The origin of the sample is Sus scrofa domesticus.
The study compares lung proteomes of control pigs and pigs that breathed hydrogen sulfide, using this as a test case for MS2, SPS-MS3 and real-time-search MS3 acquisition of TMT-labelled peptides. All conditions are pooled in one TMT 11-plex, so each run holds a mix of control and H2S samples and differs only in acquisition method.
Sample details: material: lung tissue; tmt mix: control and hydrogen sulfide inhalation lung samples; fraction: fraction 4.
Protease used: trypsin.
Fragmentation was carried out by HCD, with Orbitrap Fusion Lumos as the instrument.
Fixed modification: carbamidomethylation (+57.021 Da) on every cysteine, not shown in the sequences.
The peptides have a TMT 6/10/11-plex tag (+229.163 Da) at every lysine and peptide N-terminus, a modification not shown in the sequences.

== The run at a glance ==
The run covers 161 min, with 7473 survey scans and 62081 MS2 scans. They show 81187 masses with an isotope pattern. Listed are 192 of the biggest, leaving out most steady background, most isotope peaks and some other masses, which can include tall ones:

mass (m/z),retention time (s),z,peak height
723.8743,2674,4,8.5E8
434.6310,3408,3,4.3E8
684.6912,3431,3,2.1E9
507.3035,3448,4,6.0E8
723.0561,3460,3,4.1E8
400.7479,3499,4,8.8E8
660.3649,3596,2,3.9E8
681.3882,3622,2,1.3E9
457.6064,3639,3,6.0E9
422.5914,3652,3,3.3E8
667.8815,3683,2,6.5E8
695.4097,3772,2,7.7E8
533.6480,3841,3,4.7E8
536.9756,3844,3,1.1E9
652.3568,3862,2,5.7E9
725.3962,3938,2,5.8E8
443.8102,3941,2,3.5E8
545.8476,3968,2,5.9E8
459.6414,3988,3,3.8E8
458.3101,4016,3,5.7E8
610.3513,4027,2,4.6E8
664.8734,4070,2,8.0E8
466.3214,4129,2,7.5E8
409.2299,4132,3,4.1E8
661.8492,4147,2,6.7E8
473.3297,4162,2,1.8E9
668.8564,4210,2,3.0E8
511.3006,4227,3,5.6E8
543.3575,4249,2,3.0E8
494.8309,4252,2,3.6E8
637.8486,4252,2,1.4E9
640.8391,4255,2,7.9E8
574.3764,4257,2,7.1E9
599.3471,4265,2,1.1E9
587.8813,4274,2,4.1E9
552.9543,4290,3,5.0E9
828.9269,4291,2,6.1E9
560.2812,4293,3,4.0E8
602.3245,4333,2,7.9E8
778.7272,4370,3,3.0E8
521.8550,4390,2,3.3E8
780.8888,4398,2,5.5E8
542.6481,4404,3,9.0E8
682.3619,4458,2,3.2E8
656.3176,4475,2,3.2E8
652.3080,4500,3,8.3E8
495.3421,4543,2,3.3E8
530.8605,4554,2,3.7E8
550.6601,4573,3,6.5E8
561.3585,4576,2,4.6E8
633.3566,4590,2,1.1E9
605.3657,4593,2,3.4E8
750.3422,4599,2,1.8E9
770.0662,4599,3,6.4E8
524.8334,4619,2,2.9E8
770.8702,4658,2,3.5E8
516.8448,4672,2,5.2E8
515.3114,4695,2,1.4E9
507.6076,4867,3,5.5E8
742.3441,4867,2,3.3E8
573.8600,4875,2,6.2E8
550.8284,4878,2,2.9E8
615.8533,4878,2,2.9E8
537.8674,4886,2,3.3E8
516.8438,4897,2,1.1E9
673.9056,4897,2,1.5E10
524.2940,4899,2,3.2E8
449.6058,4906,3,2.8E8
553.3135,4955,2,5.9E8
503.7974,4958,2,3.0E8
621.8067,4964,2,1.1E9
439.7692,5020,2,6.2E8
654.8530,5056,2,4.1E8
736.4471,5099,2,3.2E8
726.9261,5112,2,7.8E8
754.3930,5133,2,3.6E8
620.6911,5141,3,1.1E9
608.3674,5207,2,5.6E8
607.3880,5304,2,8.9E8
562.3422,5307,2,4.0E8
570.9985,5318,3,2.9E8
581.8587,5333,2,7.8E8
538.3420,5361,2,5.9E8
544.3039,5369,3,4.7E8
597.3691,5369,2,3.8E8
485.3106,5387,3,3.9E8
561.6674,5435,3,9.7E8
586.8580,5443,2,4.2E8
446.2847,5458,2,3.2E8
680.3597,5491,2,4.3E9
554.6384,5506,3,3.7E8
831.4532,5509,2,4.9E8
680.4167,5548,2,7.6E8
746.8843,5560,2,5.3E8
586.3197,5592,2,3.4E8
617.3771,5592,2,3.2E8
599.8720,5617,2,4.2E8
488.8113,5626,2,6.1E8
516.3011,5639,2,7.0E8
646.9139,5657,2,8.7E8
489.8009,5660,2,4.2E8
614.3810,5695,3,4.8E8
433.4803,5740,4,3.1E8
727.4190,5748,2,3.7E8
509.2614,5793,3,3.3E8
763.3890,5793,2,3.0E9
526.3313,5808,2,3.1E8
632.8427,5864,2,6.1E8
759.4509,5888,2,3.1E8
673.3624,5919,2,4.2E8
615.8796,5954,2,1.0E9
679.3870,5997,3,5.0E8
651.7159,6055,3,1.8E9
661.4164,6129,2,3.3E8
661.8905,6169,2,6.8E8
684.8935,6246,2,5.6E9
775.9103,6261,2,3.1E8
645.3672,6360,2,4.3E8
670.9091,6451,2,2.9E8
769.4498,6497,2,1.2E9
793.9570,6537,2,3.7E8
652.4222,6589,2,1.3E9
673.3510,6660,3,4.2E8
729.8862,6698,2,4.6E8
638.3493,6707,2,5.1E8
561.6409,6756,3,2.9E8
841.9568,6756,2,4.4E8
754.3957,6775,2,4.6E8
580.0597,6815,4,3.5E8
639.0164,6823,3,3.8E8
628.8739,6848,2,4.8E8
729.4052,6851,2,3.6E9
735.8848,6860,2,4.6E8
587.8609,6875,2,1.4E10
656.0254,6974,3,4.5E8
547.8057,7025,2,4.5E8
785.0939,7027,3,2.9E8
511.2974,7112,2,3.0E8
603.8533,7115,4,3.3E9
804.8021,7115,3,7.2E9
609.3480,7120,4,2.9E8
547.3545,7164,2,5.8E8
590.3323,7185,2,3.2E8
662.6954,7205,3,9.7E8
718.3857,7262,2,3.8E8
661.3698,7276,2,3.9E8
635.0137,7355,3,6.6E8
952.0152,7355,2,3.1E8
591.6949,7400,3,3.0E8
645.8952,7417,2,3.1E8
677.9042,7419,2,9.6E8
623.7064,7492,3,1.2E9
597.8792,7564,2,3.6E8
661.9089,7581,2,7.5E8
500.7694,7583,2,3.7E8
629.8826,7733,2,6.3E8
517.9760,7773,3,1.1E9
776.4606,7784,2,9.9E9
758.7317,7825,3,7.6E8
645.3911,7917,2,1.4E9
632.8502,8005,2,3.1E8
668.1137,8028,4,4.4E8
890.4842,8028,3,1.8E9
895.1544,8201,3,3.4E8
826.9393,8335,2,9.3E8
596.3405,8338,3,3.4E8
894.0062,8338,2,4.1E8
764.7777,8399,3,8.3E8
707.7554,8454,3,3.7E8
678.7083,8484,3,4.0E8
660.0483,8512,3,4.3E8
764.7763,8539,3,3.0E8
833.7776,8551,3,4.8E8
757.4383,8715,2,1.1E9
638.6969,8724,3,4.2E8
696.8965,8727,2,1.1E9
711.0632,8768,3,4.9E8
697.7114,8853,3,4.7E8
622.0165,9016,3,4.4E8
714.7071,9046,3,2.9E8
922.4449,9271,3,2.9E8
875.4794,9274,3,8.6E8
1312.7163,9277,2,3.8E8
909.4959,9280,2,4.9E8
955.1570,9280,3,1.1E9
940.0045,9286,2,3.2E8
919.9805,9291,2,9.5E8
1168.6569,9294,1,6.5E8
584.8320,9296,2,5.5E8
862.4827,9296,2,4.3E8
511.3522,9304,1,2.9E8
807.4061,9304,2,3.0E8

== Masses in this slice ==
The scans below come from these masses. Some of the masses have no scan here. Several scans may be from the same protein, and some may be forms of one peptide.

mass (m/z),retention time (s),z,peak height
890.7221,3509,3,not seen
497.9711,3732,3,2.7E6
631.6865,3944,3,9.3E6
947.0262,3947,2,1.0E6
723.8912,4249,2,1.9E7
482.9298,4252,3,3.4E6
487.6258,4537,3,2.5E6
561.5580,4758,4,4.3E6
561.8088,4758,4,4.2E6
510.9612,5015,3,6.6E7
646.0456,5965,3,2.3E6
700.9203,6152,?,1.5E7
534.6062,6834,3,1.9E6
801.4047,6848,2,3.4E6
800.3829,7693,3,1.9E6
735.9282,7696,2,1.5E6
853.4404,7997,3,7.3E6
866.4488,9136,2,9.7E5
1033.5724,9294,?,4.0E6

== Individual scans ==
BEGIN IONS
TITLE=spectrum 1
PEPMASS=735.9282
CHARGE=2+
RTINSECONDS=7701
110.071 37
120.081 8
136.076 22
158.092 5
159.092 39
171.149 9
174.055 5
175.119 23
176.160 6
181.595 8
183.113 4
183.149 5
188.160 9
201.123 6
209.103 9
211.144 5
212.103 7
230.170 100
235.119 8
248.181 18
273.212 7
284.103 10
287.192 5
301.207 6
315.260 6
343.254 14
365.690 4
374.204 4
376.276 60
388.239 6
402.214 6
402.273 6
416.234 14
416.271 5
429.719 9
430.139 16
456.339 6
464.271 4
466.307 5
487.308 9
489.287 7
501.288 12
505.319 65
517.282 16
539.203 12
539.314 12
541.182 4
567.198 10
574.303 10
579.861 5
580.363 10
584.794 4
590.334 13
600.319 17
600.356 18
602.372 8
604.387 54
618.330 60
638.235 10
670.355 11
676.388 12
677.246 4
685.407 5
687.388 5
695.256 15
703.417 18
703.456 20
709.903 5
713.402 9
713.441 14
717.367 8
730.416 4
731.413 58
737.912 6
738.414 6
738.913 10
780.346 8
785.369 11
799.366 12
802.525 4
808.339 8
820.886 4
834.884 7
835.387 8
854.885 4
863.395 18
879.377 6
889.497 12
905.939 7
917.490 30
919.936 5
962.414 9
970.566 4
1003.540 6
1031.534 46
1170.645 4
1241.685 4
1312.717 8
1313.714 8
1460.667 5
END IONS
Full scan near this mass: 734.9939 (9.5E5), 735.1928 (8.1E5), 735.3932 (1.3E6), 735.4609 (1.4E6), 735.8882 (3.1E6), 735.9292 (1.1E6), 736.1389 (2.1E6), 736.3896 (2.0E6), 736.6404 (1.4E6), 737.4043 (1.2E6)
Explained peaks: 175.119 [y1] | 970.566 [y8] | 1170.645 [y10] | 301.207 [b1] | 501.288 [b3] | 600.356 [b4] | 713.441 [b5] | 158.092 [y1-NH3] | 273.212 [a1] | 230.170 [tag ion]
Interpretation: AAEVLINQLDR (good, 90%)
Protein: Cytoplasmic dynein 2 heavy chain 1 (DYNC2H1, A0A5G2QCE4)

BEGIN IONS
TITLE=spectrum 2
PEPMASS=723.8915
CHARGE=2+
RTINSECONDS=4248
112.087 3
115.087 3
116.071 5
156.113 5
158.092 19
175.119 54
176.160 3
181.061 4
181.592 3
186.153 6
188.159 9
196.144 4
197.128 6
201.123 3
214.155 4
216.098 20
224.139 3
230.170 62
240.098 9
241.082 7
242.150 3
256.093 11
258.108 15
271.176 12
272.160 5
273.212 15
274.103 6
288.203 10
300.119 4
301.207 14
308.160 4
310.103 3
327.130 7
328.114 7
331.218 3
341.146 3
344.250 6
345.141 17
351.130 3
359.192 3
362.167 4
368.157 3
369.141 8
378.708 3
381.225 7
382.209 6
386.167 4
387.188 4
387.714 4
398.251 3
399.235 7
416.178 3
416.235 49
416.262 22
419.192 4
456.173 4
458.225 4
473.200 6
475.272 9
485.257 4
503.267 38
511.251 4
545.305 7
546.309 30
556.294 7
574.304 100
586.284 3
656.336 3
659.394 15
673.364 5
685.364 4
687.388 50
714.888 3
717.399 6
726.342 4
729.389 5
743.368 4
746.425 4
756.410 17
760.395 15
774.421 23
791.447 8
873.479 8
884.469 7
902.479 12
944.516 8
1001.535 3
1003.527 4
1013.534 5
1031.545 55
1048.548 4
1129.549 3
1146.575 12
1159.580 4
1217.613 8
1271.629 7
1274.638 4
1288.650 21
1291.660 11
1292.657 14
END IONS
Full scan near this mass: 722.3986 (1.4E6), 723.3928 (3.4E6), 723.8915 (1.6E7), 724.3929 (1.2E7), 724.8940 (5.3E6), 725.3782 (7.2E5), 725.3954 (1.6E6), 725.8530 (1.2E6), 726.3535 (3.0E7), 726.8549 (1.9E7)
Explained peaks: 175.119 [y1] | 288.203 [y2] | 416.262 [y3] | 545.305 [y4] | 673.364 [y5] | 760.395 [y6] | 873.479 [y7] | 944.516 [y8] | 1031.545 [y9] | 1146.575 [y10] | 301.207 [b1] | 416.235 [b2] | 503.267 [b3] | 574.304 [b4] | 687.388 [b5] | 774.421 [b6] | 902.479 [b7] | 1159.580 [b9] | 158.092 [y1-NH3] | 271.176 [y2-NH3] | 398.251 [y3-H2O] | 399.235 [y3-NH3] | 656.336 [y5-NH3] | 743.368 [y6-NH3] | 1013.534 [y9-H2O] | 1129.549 [y10-NH3] | 485.257 [b3-H2O] | 556.294 [b4-H2O] | 756.410 [b6-H2O] | 884.469 [b7-H2O] | 273.212 [a1] | 475.272 [a3] | 546.309 [a4] | 659.394 [a5] | 746.425 [a6] | 714.888 [precursor-H2O++] | 201.123 [IS internal] | 214.155 [QL-CO internal] | 216.098 [SQ internal] | 240.098 [QE-H2O internal] | 242.150 [QL internal] | 256.093 [DSA-H2O internal] | 258.108 [QE internal] | 272.160 [SAI internal] | 274.103 [DSA internal] | 327.130 [SQE-H2O internal] | 345.141 [SQE internal] | 359.192 [SAIS internal] | 368.157 [QEQ-H2O internal] | 386.167 [QEQ internal] | 387.188 [DSAI internal] | 458.225 [ISQE internal] | 473.200 [SQEQ internal] | 112.087 [Imm-R-NH3] | 230.170 [tag ion]
Interpretation: ADSAISQEQLR (firm, 99%)
Protein: Protein kinase C and casein kinase substrate in neurons 3 (PACSIN3, A0A4X1VLI6)

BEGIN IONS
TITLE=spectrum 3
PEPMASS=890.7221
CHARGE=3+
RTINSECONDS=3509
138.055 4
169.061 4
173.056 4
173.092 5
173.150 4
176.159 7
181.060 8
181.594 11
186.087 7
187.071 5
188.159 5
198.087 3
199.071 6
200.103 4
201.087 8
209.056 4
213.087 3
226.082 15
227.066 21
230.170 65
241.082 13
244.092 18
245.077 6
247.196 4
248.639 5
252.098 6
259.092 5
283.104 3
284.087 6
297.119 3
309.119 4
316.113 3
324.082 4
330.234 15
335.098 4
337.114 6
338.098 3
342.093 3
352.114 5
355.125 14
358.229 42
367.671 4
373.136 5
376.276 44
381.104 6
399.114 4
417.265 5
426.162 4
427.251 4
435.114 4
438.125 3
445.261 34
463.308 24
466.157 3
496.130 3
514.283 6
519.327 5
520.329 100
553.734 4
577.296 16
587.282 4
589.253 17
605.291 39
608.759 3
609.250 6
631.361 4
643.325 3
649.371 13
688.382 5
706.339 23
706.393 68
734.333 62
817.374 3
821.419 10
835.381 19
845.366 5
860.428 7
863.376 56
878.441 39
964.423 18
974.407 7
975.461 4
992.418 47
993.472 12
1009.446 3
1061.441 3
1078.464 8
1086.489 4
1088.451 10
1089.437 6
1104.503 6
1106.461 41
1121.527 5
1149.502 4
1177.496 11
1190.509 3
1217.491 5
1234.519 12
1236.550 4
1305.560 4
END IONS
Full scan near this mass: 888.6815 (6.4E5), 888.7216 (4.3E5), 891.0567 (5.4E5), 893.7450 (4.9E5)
Explained peaks: 376.276 [y1] | 463.308 [y2] | 520.329 [y3] | 649.371 [y4] | 706.393 [y5] | 821.419 [y6] | 878.441 [y7] | 993.472 [y8] | 1121.527 [y9] | 1236.550 [y10] | 358.229 [b1] | 445.261 [b2] | 605.291 [b3] | 734.333 [b4] | 863.376 [b5] | 992.418 [b6] | 1106.461 [b7] | 1177.496 [b8] | 1234.519 [b9] | 1305.560 [b10] | 631.361 [y4-H2O] | 688.382 [y5-H2O] | 860.428 [y7-H2O] | 975.461 [y8-H2O] | 1104.503 [y9-NH3] | 427.251 [b2-H2O] | 587.282 [b3-H2O] | 845.366 [b5-H2O] | 974.407 [b6-H2O] | 1088.451 [b7-H2O] | 1089.437 [b7-NH3] | 1217.491 [b9-NH3] | 330.234 [a1] | 417.265 [a2] | 577.296 [a3] | 706.339 [a4] | 835.381 [a5] | 964.423 [a6] | 1078.464 [a7] | 1149.502 [a8] | 169.061 [GE-H2O internal] | 173.056 [DG internal] | 173.092 [AE-CO internal] | 186.087 [NA internal] | 187.071 [GE internal] | 200.103 [AGA internal] | 201.087 [AE internal] | 226.082 [EN-H2O internal] | 227.066 [ED-H2O internal] | 241.082 [EE-H2O internal] | 244.092 [EN internal] | 245.077 [ED internal] | 259.092 [EE internal] | 316.113 [AED internal] | 355.125 [EEN-H2O internal] | 373.136 [EEN internal] | 230.170 [tag ion]
Interpretation: QSCEEENAGAEDQDGDGEGSK (firm, 99%)
Protein: CD276 antigen (CD276, A0A287AY78)

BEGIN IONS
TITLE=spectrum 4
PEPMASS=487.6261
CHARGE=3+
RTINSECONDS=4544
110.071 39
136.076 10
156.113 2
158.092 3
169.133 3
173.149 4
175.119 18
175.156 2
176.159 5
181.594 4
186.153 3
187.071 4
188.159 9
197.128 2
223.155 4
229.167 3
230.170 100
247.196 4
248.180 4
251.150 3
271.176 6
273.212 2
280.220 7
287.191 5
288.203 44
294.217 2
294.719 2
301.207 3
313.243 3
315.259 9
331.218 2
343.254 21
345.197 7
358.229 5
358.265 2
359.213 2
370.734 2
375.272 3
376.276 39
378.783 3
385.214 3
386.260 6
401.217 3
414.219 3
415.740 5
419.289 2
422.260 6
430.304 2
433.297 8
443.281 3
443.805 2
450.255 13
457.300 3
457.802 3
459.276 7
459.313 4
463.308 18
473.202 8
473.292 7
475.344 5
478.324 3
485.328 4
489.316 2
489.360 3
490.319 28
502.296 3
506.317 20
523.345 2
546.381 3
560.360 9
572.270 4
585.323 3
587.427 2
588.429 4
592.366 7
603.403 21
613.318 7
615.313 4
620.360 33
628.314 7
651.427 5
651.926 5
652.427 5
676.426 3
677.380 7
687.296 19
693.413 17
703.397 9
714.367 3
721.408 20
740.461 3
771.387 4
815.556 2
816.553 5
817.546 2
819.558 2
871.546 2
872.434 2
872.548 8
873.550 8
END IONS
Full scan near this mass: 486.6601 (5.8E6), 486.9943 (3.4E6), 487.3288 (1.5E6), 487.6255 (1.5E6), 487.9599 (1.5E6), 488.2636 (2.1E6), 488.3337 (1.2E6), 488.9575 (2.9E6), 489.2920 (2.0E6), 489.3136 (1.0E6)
Explained peaks: 376.276 [y1] | 490.319 [y2] | 603.403 [y3] | 740.461 [y4] | 370.734 [y4++] | 343.254 [b1] | 506.317 [b2] | 620.360 [b3] | 721.408 [b4] | 358.265 [y1-H2O] | 473.292 [y2-NH3] | 703.397 [b4-H2O] | 315.259 [a1] | 478.324 [a2] | 592.366 [a3] | 693.413 [a4] | 110.071 [Imm-H] | 136.076 [Imm-Y] | 230.170 [tag ion]
Interpretation: LYNTHLNK (firm, 99%)
Protein: Unconventional myosin-Va (MYO5A, A0A8D1QC31)

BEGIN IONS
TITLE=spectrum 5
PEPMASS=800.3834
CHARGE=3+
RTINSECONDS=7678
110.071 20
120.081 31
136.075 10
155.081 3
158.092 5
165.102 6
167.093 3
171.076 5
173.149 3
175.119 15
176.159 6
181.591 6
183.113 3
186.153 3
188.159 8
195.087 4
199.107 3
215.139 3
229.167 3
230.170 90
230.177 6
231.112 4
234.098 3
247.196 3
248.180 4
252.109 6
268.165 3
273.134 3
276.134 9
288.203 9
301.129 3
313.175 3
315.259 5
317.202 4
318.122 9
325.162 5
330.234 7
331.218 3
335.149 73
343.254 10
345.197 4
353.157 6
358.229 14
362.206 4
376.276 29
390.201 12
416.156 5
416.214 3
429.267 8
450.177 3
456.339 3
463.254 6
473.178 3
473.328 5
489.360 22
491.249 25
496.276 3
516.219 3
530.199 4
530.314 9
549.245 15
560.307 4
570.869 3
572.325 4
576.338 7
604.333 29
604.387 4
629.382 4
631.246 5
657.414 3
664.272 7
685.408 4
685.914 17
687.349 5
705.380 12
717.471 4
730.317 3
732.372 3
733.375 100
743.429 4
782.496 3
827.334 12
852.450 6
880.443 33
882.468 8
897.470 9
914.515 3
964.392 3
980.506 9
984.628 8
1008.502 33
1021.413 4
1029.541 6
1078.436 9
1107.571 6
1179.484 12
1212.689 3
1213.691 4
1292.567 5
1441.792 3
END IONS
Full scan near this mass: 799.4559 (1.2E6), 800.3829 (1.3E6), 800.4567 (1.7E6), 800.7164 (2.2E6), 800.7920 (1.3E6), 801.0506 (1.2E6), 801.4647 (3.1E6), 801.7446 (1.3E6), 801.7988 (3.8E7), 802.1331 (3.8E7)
Explained peaks: 175.119 [y1] | 335.149 [y2] | 450.177 [y3] | 549.245 [y4] | 664.272 [y5] | 827.334 [y6] | 964.392 [y7] | 1021.413 [y8] | 1078.436 [y9] | 1179.484 [y10] | 1292.567 [y11] | 390.201 [b1] | 491.249 [b2] | 604.333 [b3] | 733.375 [b4] | 880.443 [b5] | 1008.502 [b6] | 1107.571 [b7] | 158.092 [y1-NH3] | 318.122 [y2-NH3] | 362.206 [a1] | 463.254 [a2] | 576.338 [a3] | 705.380 [a4] | 852.450 [a5] | 980.506 [a6] | 167.093 [GH-CO internal] | 195.087 [GH internal] | 215.139 [TL internal] | 252.109 [GGH internal] | 273.134 [HY-CO internal] | 276.134 [FQ internal] | 301.129 [HY internal] | 353.157 [TGGH internal] | 416.156 [HYD internal] | 473.178 [GHYD internal] | 110.071 [Imm-H] | 120.081 [Imm-F] | 136.075 [Imm-Y] | 230.170 [tag ion]
Interpretation: CTLEFQVITGGHYDVDCR (firm, 99%)
Protein: Transmembrane emp24 domain-containing protein 7 (TMED7, A0A287BK04)

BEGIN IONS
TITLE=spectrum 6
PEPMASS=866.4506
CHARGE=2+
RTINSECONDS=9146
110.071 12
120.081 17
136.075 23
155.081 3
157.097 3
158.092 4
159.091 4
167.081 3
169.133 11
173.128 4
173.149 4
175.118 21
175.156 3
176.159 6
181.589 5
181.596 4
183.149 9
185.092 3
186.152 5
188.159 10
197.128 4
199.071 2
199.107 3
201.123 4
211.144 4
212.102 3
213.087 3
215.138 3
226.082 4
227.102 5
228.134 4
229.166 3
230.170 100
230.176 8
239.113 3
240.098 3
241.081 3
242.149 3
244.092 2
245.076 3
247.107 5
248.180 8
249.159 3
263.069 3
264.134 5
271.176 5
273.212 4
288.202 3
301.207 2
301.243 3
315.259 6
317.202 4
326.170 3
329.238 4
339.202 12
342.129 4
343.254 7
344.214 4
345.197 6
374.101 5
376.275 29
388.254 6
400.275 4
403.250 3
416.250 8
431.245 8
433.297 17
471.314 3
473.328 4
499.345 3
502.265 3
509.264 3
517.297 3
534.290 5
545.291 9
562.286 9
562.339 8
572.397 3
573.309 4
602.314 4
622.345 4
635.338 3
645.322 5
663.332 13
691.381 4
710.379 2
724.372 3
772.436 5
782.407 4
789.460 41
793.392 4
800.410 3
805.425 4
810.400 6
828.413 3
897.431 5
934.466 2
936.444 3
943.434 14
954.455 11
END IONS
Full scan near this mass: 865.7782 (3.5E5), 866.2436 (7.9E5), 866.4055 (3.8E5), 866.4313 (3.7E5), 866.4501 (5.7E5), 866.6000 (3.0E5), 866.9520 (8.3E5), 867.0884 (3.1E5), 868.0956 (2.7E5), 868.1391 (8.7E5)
Explained peaks: 175.118 [y1] | 288.202 [y2] | 789.460 [y6] | 416.250 [b1] | 545.291 [b2] | 602.314 [b3] | 828.413 [b5] | 943.434 [b6] | 158.092 [y1-NH3] | 271.176 [y2-NH3] | 772.436 [y6-NH3] | 810.400 [b5-H2O] | 388.254 [a1] | 517.297 [a2] | 800.410 [a5] | 326.170 [DPL internal] | 339.202 [PLQ internal] | 342.129 [PED internal] | 502.265 [PLQY internal] | 136.075 [Imm-Y] | 159.091 [Imm-W] | 230.170 [tag ion]
Interpretation: WEGPEDPLQYLR (firm, 99%)
Protein: Cytoplasmic dynein 2 heavy chain 1 (DYNC2H1, A0A5G2QCE4)

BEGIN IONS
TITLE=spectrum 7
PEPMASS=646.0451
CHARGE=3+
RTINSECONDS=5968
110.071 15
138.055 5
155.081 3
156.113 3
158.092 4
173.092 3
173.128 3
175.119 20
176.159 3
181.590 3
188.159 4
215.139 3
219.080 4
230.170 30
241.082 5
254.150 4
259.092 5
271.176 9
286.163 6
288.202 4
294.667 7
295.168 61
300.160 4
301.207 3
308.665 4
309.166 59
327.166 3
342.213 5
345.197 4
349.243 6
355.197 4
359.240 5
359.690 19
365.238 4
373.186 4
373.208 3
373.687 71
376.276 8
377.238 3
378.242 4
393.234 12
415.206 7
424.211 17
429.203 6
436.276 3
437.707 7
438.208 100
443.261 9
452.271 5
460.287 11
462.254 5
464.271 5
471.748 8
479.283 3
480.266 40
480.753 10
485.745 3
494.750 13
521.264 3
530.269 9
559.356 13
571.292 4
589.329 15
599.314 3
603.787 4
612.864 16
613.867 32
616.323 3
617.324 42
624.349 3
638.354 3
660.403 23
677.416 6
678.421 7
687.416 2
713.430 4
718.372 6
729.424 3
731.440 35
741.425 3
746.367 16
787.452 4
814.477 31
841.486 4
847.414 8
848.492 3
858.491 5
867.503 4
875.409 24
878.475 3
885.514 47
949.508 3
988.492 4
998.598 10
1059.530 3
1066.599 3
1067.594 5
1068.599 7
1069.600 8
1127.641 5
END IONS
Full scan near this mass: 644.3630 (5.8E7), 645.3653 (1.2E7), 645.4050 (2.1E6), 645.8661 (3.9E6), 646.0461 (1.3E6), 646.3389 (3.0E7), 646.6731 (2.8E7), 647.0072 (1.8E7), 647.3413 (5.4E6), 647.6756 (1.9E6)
Explained peaks: no assignments
Interpretation: none found
Seems to contain ions of: YSHEEIAM(+15.99)ATVTALR (3+), giving 175.119 [y1] | 288.202 [y2] | 359.240 [y3] | 460.287 [y4] | 480.266 [b2] | 559.356 [y5] | 617.324 [b3] | 660.403 [y6] | 731.440 [y7] | 746.367 [b4] | 875.409 [b5] | 878.475 [y8] | 949.508 [y9] | 988.492 [b6] | 1059.530 [b7]

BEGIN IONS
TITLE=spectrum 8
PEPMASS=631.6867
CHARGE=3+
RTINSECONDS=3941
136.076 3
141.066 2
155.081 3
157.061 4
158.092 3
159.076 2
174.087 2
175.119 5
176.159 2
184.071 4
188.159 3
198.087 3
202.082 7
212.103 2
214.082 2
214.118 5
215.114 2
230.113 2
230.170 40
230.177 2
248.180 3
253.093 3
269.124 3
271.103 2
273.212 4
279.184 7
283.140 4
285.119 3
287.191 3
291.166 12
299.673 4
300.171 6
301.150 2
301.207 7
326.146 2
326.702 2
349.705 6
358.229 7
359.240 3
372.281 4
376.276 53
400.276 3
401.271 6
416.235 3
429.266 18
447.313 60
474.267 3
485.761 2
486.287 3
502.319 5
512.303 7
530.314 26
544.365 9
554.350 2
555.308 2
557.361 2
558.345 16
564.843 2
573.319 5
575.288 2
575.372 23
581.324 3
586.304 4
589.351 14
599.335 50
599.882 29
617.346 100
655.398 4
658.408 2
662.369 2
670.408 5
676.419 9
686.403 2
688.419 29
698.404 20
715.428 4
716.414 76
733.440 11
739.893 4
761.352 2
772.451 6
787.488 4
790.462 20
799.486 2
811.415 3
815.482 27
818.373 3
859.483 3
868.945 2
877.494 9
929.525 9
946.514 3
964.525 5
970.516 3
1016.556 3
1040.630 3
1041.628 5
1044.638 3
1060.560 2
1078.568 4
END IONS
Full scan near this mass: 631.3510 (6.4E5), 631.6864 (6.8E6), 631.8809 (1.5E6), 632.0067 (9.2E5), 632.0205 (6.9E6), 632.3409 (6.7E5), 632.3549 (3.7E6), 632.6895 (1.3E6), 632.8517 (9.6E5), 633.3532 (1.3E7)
Explained peaks: 376.276 [y1] | 447.313 [y2] | 575.372 [y3] | 676.419 [y4] | 733.440 [y5] | 790.462 [y6] | 877.494 [y7] | 964.525 [y8] | 1078.568 [y9] | 301.207 [b1] | 358.229 [b2] | 429.266 [b3] | 530.314 [b4] | 617.346 [b5] | 716.414 [b6] | 815.482 [b7] | 929.525 [b8] | 1016.556 [b9] | 557.361 [y3-H2O] | 558.345 [y3-NH3] | 658.408 [y4-H2O] | 715.428 [y5-H2O] | 772.451 [y6-H2O] | 859.483 [y7-H2O] | 946.514 [y8-H2O] | 1060.560 [y9-H2O] | 512.303 [b4-H2O] | 599.335 [b5-H2O] | 698.404 [b6-H2O] | 273.212 [a1] | 401.271 [a3] | 502.319 [a4] | 589.351 [a5] | 688.419 [a6] | 787.488 [a7] | 141.066 [GT-H2O internal] | 159.076 [GT internal] | 174.087 [NS-CO internal] | 184.071 [NS-H2O internal] | 202.082 [NS internal] | 212.103 [TQ-H2O internal] | 214.118 [VN internal] | 230.113 [TQ internal] | 283.140 [VNS-H2O internal] | 301.150 [VNS internal] | 230.170 [tag ion]
Interpretation: AGATSVVNSSGGTQAK (firm, 99%)
Protein: Replication protein A subunit (A0A4X1U6W2)

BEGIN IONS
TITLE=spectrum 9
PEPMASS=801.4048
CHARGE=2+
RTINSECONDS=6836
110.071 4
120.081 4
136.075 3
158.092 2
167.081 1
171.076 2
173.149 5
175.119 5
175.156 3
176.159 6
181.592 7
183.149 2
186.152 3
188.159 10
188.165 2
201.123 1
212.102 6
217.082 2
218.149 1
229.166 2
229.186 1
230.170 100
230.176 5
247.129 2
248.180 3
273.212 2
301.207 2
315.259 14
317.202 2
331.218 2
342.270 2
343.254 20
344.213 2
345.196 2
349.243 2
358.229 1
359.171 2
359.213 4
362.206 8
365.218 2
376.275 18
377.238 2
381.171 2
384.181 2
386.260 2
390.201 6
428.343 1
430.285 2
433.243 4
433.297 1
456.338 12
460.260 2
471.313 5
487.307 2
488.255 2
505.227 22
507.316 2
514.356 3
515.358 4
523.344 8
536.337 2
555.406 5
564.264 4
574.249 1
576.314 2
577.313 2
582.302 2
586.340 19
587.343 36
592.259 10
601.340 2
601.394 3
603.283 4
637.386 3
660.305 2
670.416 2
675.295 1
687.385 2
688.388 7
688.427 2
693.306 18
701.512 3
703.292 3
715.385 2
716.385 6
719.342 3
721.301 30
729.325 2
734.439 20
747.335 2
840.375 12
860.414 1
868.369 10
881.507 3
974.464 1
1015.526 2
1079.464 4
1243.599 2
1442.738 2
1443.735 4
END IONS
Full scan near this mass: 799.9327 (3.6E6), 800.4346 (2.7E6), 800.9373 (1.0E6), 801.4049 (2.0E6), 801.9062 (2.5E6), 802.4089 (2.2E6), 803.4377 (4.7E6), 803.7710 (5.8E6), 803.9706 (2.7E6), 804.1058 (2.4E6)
Explained peaks: 376.275 [y1] | 523.344 [y2] | 637.386 [y3] | 734.439 [y4] | 881.507 [y5] | 390.201 [b1] | 505.227 [b2] | 592.259 [b3] | 721.301 [b4] | 868.369 [b5] | 1079.464 [b7] | 359.213 [y4-NH3++] | 574.249 [b3-H2O] | 703.292 [b4-H2O] | 362.206 [a1] | 564.264 [a3] | 693.306 [a4] | 840.375 [a5] | 359.171 [FPN internal] | 120.081 [Imm-F] | 230.170 [tag ion]
Interpretation: CDSEFPNFK (firm, 99%)
Protein: Replication protein A subunit (A0A4X1U6W2)

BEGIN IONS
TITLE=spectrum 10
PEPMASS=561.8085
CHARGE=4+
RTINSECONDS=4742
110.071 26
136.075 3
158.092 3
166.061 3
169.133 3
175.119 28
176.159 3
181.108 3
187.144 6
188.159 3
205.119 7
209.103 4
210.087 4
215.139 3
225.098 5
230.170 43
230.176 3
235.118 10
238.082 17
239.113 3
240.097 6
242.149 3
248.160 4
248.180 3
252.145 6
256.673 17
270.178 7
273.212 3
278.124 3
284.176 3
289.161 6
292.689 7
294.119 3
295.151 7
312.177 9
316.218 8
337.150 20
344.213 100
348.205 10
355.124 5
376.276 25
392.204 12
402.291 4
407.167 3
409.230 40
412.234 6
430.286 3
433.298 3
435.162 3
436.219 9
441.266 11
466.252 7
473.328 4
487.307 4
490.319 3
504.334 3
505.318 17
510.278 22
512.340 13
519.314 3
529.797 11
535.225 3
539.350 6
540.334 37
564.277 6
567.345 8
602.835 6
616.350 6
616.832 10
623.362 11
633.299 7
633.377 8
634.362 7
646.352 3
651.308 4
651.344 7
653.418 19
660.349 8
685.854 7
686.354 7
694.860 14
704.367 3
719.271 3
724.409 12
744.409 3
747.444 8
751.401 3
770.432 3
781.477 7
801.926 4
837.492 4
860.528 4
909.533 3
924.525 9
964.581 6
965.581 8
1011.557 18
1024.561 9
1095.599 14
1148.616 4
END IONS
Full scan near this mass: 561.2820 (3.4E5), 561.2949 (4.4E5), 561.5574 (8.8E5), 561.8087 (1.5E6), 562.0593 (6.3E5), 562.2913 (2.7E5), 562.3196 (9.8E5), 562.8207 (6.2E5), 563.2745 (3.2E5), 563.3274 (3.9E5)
Explained peaks: 175.119 [y1] | 312.177 [y2] | 409.230 [y3] | 205.119 [y3++] | 510.278 [y4] | 623.362 [y5] | 724.409 [y6] | 837.492 [y7] | 924.525 [y8] | 1011.557 [y9] | 1148.616 [y10] | 344.213 [b1] | 441.266 [b2] | 540.334 [b3] | 653.418 [b4] | 781.477 [b5] | 909.533 [b6] | 1024.561 [b7] | 1095.599 [b8] | 616.832 [b9++] | 660.349 [b10++] | 158.092 [y1-NH3] | 295.151 [y2-NH3] | 392.204 [y3-NH3] | 651.344 [b10-H2O++] | 694.860 [b11-H2O++] | 751.401 [b12-H2O++] | 801.926 [b13-H2O++] | 316.218 [a1] | 512.340 [a3] | 181.108 [AH-CO internal] | 187.144 [IT-CO internal] | 209.103 [AH internal] | 215.139 [IT internal] | 225.098 [HS internal] | 235.118 [PH internal] | 242.149 [LQ internal] | 110.071 [Imm-H] | 230.170 [tag ion]
Interpretation: NPVLQQDAHSSITITPHR picked at isotope +1 (firm, 99%)
Protein: CD276 antigen (CD276, A0A287AY78)

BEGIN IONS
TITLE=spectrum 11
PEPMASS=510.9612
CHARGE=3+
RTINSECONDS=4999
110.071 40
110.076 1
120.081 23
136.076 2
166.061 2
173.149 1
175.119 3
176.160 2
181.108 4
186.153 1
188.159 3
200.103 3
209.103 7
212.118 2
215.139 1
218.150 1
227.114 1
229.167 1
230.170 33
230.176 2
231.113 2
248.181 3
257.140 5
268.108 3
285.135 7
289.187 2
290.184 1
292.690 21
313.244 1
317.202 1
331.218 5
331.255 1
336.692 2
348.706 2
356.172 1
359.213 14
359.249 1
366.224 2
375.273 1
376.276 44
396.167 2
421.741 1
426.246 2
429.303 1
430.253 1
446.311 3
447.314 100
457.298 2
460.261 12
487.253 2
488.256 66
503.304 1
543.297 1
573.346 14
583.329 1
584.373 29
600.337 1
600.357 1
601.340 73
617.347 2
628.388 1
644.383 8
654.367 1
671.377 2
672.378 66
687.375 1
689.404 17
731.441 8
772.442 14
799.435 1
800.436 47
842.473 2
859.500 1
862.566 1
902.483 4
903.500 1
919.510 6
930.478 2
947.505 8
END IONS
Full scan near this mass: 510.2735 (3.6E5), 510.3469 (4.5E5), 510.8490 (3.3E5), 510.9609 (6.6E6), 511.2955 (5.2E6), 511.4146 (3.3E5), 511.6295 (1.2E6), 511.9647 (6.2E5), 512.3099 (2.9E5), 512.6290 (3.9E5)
Explained peaks: 376.276 [y1] | 447.314 [y2] | 584.373 [y3] | 292.690 [y3++] | 731.441 [y4] | 366.224 [y4++] | 859.500 [y5] | 430.253 [y5++] | 359.213 [b1] | 488.256 [b2] | 601.340 [b3] | 672.378 [b4] | 800.436 [b5] | 947.505 [b6] | 359.249 [y1-NH3] | 429.303 [y2-H2O] | 842.473 [y5-NH3] | 421.741 [y5-NH3++] | 583.329 [b3-H2O] | 654.367 [b4-H2O] | 930.478 [b6-NH3] | 331.218 [a1] | 460.261 [a2] | 573.346 [a3] | 644.383 [a4] | 772.442 [a5] | 919.510 [a6] | 181.108 [HA-CO internal] | 200.103 [AQ internal] | 209.103 [HA internal] | 257.140 [FH-CO internal] | 285.135 [FH internal] | 356.172 [FHA internal] | 110.071 [Imm-H] | 120.081 [Imm-F] | 230.170 [tag ion]
Interpretation: EELAQFHAK (firm, 99%)
Protein: NADPH--cytochrome P450 reductase (POR, P04175)

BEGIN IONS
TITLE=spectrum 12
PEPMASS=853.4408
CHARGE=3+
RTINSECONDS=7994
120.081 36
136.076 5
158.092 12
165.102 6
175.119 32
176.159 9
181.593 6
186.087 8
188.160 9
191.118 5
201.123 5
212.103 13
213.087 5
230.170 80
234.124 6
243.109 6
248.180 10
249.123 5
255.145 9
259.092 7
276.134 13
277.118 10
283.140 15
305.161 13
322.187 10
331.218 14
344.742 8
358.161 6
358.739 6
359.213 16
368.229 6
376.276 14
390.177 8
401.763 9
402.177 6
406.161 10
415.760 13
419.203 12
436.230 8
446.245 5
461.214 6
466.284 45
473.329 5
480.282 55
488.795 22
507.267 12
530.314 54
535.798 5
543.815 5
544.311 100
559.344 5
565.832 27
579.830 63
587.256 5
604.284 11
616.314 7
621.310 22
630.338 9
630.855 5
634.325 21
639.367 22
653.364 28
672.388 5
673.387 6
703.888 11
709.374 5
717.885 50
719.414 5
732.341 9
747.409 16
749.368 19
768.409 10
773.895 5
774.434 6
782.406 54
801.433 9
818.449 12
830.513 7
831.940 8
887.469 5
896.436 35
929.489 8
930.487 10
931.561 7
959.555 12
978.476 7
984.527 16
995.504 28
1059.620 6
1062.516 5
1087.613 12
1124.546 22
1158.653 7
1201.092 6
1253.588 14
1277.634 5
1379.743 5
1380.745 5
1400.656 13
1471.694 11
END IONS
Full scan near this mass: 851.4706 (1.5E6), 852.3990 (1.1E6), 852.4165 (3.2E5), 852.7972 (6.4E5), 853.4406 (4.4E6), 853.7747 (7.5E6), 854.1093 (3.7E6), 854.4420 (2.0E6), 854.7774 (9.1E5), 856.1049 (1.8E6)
Explained peaks: 175.119 [y1] | 322.187 [y2] | 436.230 [y3] | 507.267 [y4] | 621.310 [y5] | 749.368 [y6] | 896.436 [y7] | 995.504 [y8] | 1124.546 [y9] | 1253.588 [y10] | 1400.656 [y11] | 1471.694 [y12] | 359.213 [b1] | 358.739 [b2++] | 830.513 [b3] | 415.760 [b3++] | 959.555 [b4] | 480.282 [b4++] | 1087.613 [b5] | 544.311 [b5++] | 1158.653 [b6] | 579.830 [b6++] | 653.364 [b7++] | 717.885 [b8++] | 782.406 [b9++] | 831.940 [b10++] | 158.092 [y1-NH3] | 305.161 [y2-NH3] | 419.203 [y3-NH3] | 604.284 [y5-NH3] | 732.341 [y6-NH3] | 978.476 [y8-NH3] | 535.798 [b5-NH3++] | 709.374 [b8-NH3++] | 773.895 [b9-NH3++] | 331.218 [a1] | 931.561 [a4] | 1059.620 [a5] | 186.087 [NA internal] | 243.109 [QN internal] | 249.123 [FE-CO internal] | 259.092 [EE internal] | 276.134 [FQ internal] | 277.118 [FE internal] | 358.161 [EEV internal] | 390.177 [FQN internal] | 406.161 [FEE internal] | 461.214 [FQNA internal] | 120.081 [Imm-F] | 230.170 [tag ion]
Interpretation: EKNEQAFEEVFQNANFR (firm, 99%)
Protein: Replication protein A subunit (A0A4X1U6W2)

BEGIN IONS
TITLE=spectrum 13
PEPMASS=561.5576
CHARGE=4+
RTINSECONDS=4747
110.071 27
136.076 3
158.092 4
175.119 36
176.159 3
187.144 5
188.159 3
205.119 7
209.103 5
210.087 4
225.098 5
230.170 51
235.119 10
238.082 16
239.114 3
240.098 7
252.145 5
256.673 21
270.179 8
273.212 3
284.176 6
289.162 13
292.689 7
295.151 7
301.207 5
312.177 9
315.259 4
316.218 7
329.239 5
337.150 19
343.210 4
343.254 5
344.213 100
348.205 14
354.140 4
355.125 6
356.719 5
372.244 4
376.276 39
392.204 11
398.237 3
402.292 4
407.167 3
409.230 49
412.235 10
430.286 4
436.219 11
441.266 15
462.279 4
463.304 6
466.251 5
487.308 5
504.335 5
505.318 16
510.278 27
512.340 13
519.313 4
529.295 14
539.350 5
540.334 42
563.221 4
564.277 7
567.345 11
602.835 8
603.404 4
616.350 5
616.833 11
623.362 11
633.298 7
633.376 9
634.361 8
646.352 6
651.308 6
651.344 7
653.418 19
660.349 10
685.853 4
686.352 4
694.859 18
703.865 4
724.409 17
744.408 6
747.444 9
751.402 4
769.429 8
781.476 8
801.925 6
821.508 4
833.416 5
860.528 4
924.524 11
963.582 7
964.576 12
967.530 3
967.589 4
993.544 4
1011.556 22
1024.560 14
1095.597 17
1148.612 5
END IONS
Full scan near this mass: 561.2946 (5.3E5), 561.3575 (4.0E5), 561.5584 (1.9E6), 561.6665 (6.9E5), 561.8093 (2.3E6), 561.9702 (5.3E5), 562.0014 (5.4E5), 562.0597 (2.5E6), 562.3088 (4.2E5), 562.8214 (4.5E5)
Explained peaks: 175.119 [y1] | 312.177 [y2] | 409.230 [y3] | 205.119 [y3++] | 510.278 [y4] | 623.362 [y5] | 724.409 [y6] | 924.524 [y8] | 1011.556 [y9] | 1148.612 [y10] | 344.213 [b1] | 441.266 [b2] | 540.334 [b3] | 653.418 [b4] | 781.476 [b5] | 1024.560 [b7] | 1095.597 [b8] | 616.833 [b9++] | 660.349 [b10++] | 703.865 [b11++] | 158.092 [y1-NH3] | 295.151 [y2-NH3] | 392.204 [y3-NH3] | 993.544 [y9-H2O] | 651.344 [b10-H2O++] | 694.859 [b11-H2O++] | 751.402 [b12-H2O++] | 801.925 [b13-H2O++] | 316.218 [a1] | 512.340 [a3] | 209.103 [AH internal] | 225.098 [HS internal] | 235.119 [PH internal] | 110.071 [Imm-H] | 230.170 [tag ion]
Interpretation: NPVLQQDAHSSITITPHR (firm, 99%)
Protein: CD276 antigen (CD276, A0A287AY78)

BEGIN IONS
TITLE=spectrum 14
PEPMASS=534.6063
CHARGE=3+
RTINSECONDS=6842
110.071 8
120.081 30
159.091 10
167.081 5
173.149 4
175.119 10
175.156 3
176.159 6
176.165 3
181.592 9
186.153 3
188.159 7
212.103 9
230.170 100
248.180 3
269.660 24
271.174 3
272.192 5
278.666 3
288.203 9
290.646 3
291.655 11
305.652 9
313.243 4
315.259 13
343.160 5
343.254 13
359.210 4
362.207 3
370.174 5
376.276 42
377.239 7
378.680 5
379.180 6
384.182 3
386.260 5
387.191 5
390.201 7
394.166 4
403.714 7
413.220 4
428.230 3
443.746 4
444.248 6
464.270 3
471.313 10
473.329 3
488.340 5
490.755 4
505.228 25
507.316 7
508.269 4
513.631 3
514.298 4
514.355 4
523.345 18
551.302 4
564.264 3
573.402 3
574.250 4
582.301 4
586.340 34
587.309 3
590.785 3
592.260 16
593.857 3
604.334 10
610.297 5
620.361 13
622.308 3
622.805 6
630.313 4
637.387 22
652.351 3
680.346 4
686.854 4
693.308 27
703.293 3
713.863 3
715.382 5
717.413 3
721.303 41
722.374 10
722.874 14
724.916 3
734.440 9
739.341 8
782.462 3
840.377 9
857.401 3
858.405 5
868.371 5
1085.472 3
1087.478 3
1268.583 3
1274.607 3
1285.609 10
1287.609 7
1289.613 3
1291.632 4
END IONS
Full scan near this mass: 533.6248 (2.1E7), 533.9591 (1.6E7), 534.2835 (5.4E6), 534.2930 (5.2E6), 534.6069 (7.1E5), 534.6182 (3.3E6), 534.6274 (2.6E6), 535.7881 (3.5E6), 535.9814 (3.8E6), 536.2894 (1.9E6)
The same neutral mass as scan 9, at another charge and at about the same time. The peaks in common include that scan's b2, b3, b4, b5, y1, y2, y3 and y4.
Explained peaks: 376.276 [y1] | 523.345 [y2] | 637.387 [y3] | 734.440 [y4] | 390.201 [b1] | 505.228 [b2] | 592.260 [b3] | 721.303 [b4] | 868.371 [b5] | 620.361 [y3-NH3] | 717.413 [y4-NH3] | 359.210 [y4-NH3++] | 574.250 [b3-H2O] | 703.293 [b4-H2O] | 362.207 [a1] | 564.264 [a3] | 693.308 [a4] | 840.377 [a5] | 120.081 [Imm-F] | 230.170 [tag ion]
Interpretation: CDSEFPNFK (firm, 99%)
Protein: Replication protein A subunit (A0A4X1U6W2)

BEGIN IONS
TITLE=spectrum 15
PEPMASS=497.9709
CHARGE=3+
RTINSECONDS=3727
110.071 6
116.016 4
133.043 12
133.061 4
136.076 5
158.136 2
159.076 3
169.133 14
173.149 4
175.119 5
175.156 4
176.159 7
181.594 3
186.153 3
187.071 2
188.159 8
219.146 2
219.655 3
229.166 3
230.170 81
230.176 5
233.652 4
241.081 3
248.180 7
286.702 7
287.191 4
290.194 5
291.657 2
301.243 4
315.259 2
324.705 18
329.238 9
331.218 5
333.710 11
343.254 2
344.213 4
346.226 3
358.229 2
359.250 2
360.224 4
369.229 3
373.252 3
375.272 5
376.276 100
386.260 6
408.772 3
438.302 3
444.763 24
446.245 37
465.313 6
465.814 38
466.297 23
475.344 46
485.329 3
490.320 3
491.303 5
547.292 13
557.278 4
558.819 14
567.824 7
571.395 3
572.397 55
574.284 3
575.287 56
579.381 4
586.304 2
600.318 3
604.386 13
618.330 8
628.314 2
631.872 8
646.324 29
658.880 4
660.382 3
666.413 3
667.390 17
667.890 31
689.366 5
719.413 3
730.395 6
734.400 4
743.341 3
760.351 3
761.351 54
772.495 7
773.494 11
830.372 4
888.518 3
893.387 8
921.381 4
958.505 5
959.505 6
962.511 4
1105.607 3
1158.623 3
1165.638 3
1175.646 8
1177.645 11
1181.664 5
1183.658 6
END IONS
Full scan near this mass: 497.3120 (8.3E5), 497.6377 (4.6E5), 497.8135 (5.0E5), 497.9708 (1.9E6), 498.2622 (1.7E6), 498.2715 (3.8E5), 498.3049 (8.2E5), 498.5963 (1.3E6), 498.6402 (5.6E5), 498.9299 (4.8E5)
Explained peaks: 376.276 [y1] | 491.303 [y2] | 604.386 [y3] | 719.413 [y4] | 287.191 [b1] | 773.494 [b3] | 888.518 [b4] | 444.763 [b4++] | 558.819 [b6++] | 359.250 [y1-NH3] | 230.170 [tag ion]
Interpretation: GKEDLDK (firm, 98%)
Protein: Complex I intermediate-associated protein 30, mitochondrial (NDUFAF1, A0A8D1BEY3)
Another precursor seems to contribute: TDEADCPVK (3+), giving 446.245 [b2] | 475.344 [y2] | 572.397 [y3] | 575.287 [b3] | 646.324 [b4] | 761.351 [b5] | 921.381 [b6]

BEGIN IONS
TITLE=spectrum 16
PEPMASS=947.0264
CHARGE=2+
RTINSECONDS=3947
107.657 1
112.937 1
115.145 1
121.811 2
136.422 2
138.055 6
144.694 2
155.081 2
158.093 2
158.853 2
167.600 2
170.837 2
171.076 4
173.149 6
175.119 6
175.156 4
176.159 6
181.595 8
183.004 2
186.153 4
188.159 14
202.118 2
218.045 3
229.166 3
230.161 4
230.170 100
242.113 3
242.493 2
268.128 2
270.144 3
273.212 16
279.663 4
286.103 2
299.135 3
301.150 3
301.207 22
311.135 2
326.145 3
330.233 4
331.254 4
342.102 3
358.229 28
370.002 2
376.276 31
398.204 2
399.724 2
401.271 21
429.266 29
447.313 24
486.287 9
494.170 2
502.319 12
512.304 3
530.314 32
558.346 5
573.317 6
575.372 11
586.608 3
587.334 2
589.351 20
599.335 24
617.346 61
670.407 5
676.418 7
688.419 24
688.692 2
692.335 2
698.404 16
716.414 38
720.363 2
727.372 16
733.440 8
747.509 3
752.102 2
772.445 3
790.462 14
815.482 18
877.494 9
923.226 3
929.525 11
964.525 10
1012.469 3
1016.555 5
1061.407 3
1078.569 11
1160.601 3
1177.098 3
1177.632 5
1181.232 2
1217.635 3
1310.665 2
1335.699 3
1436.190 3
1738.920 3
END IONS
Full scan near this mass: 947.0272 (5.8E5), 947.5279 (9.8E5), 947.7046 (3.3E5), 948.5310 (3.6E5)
The same neutral mass as scan 8, in a different charge state and at about the same time. The peaks in common include that scan's y2, y3, y4, y5, y6, y7, y8 and y9.
Explained peaks: 376.276 [y1] | 447.313 [y2] | 575.372 [y3] | 676.418 [y4] | 733.440 [y5] | 790.462 [y6] | 877.494 [y7] | 964.525 [y8] | 1078.569 [y9] | 1177.632 [y10] | 301.207 [b1] | 358.229 [b2] | 429.266 [b3] | 530.314 [b4] | 617.346 [b5] | 716.414 [b6] | 815.482 [b7] | 929.525 [b8] | 1016.555 [b9] | 1160.601 [b11] | 1217.635 [b12] | 558.346 [y3-NH3] | 772.445 [y6-H2O] | 512.304 [b4-H2O] | 599.335 [b5-H2O] | 698.404 [b6-H2O] | 273.212 [a1] | 330.233 [a2] | 401.271 [a3] | 502.319 [a4] | 589.351 [a5] | 688.419 [a6] | 301.150 [VNS internal] | 230.170 [tag ion]
Interpretation: AGATSVVNSSGGTQAK (firm, 99%)
Protein: Replication protein A subunit (A0A4X1U6W2)

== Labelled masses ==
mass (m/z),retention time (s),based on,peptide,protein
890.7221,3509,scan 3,QSCEEENAGAEDQDGDGEGSK,CD276
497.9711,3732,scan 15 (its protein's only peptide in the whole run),GKEDLDK,NDUFAF1 (rests on one peptide)
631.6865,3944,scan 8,AGATSVVNSSGGTQAK,Replication protein A subunit (A0A4X1U6W2)
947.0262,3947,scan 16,AGATSVVNSSGGTQAK,Replication protein A subunit (A0A4X1U6W2)
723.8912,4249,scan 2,ADSAISQEQLR,PACSIN3
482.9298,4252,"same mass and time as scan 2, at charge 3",ADSAISQEQLR,PACSIN3
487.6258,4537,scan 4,LYNTHLNK,MYO5A
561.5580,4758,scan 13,NPVLQQDAHSSITITPHR,CD276
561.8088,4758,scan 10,NPVLQQDAHSSITITPHR picked at isotope +1,CD276
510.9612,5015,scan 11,EELAQFHAK,POR
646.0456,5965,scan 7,unknown,-
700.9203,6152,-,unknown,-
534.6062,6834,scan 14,CDSEFPNFK,Replication protein A subunit (A0A4X1U6W2)
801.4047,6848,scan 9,CDSEFPNFK,Replication protein A subunit (A0A4X1U6W2)
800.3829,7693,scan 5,CTLEFQVITGGHYDVDCR,TMED7
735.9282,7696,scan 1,AAEVLINQLDR,DYNC2H1
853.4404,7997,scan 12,EKNEQAFEEVFQNANFR,Replication protein A subunit (A0A4X1U6W2)
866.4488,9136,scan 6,WEGPEDPLQYLR,DYNC2H1
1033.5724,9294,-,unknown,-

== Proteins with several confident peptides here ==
- Scans 1 and 6: 2 peptides of Cytoplasmic dynein 2 heavy chain 1 (DYNC2H1, A0A5G2QCE4). These scans cover residues 3169-3179 and 4136-4147 of its 4312 residues.
- Scans 3, 10 and 13: 2 peptides of CD276 antigen (CD276, A0A287AY78). These scans cover residues 268-285 and 538-558 of its 581 residues.
- Scans 8, 9, 12, 14 and 16: 3 peptides of Replication protein A subunit (A0A4X1U6W2). These scans cover residues 137-152, 472-480 and 521-537 of its 651 residues.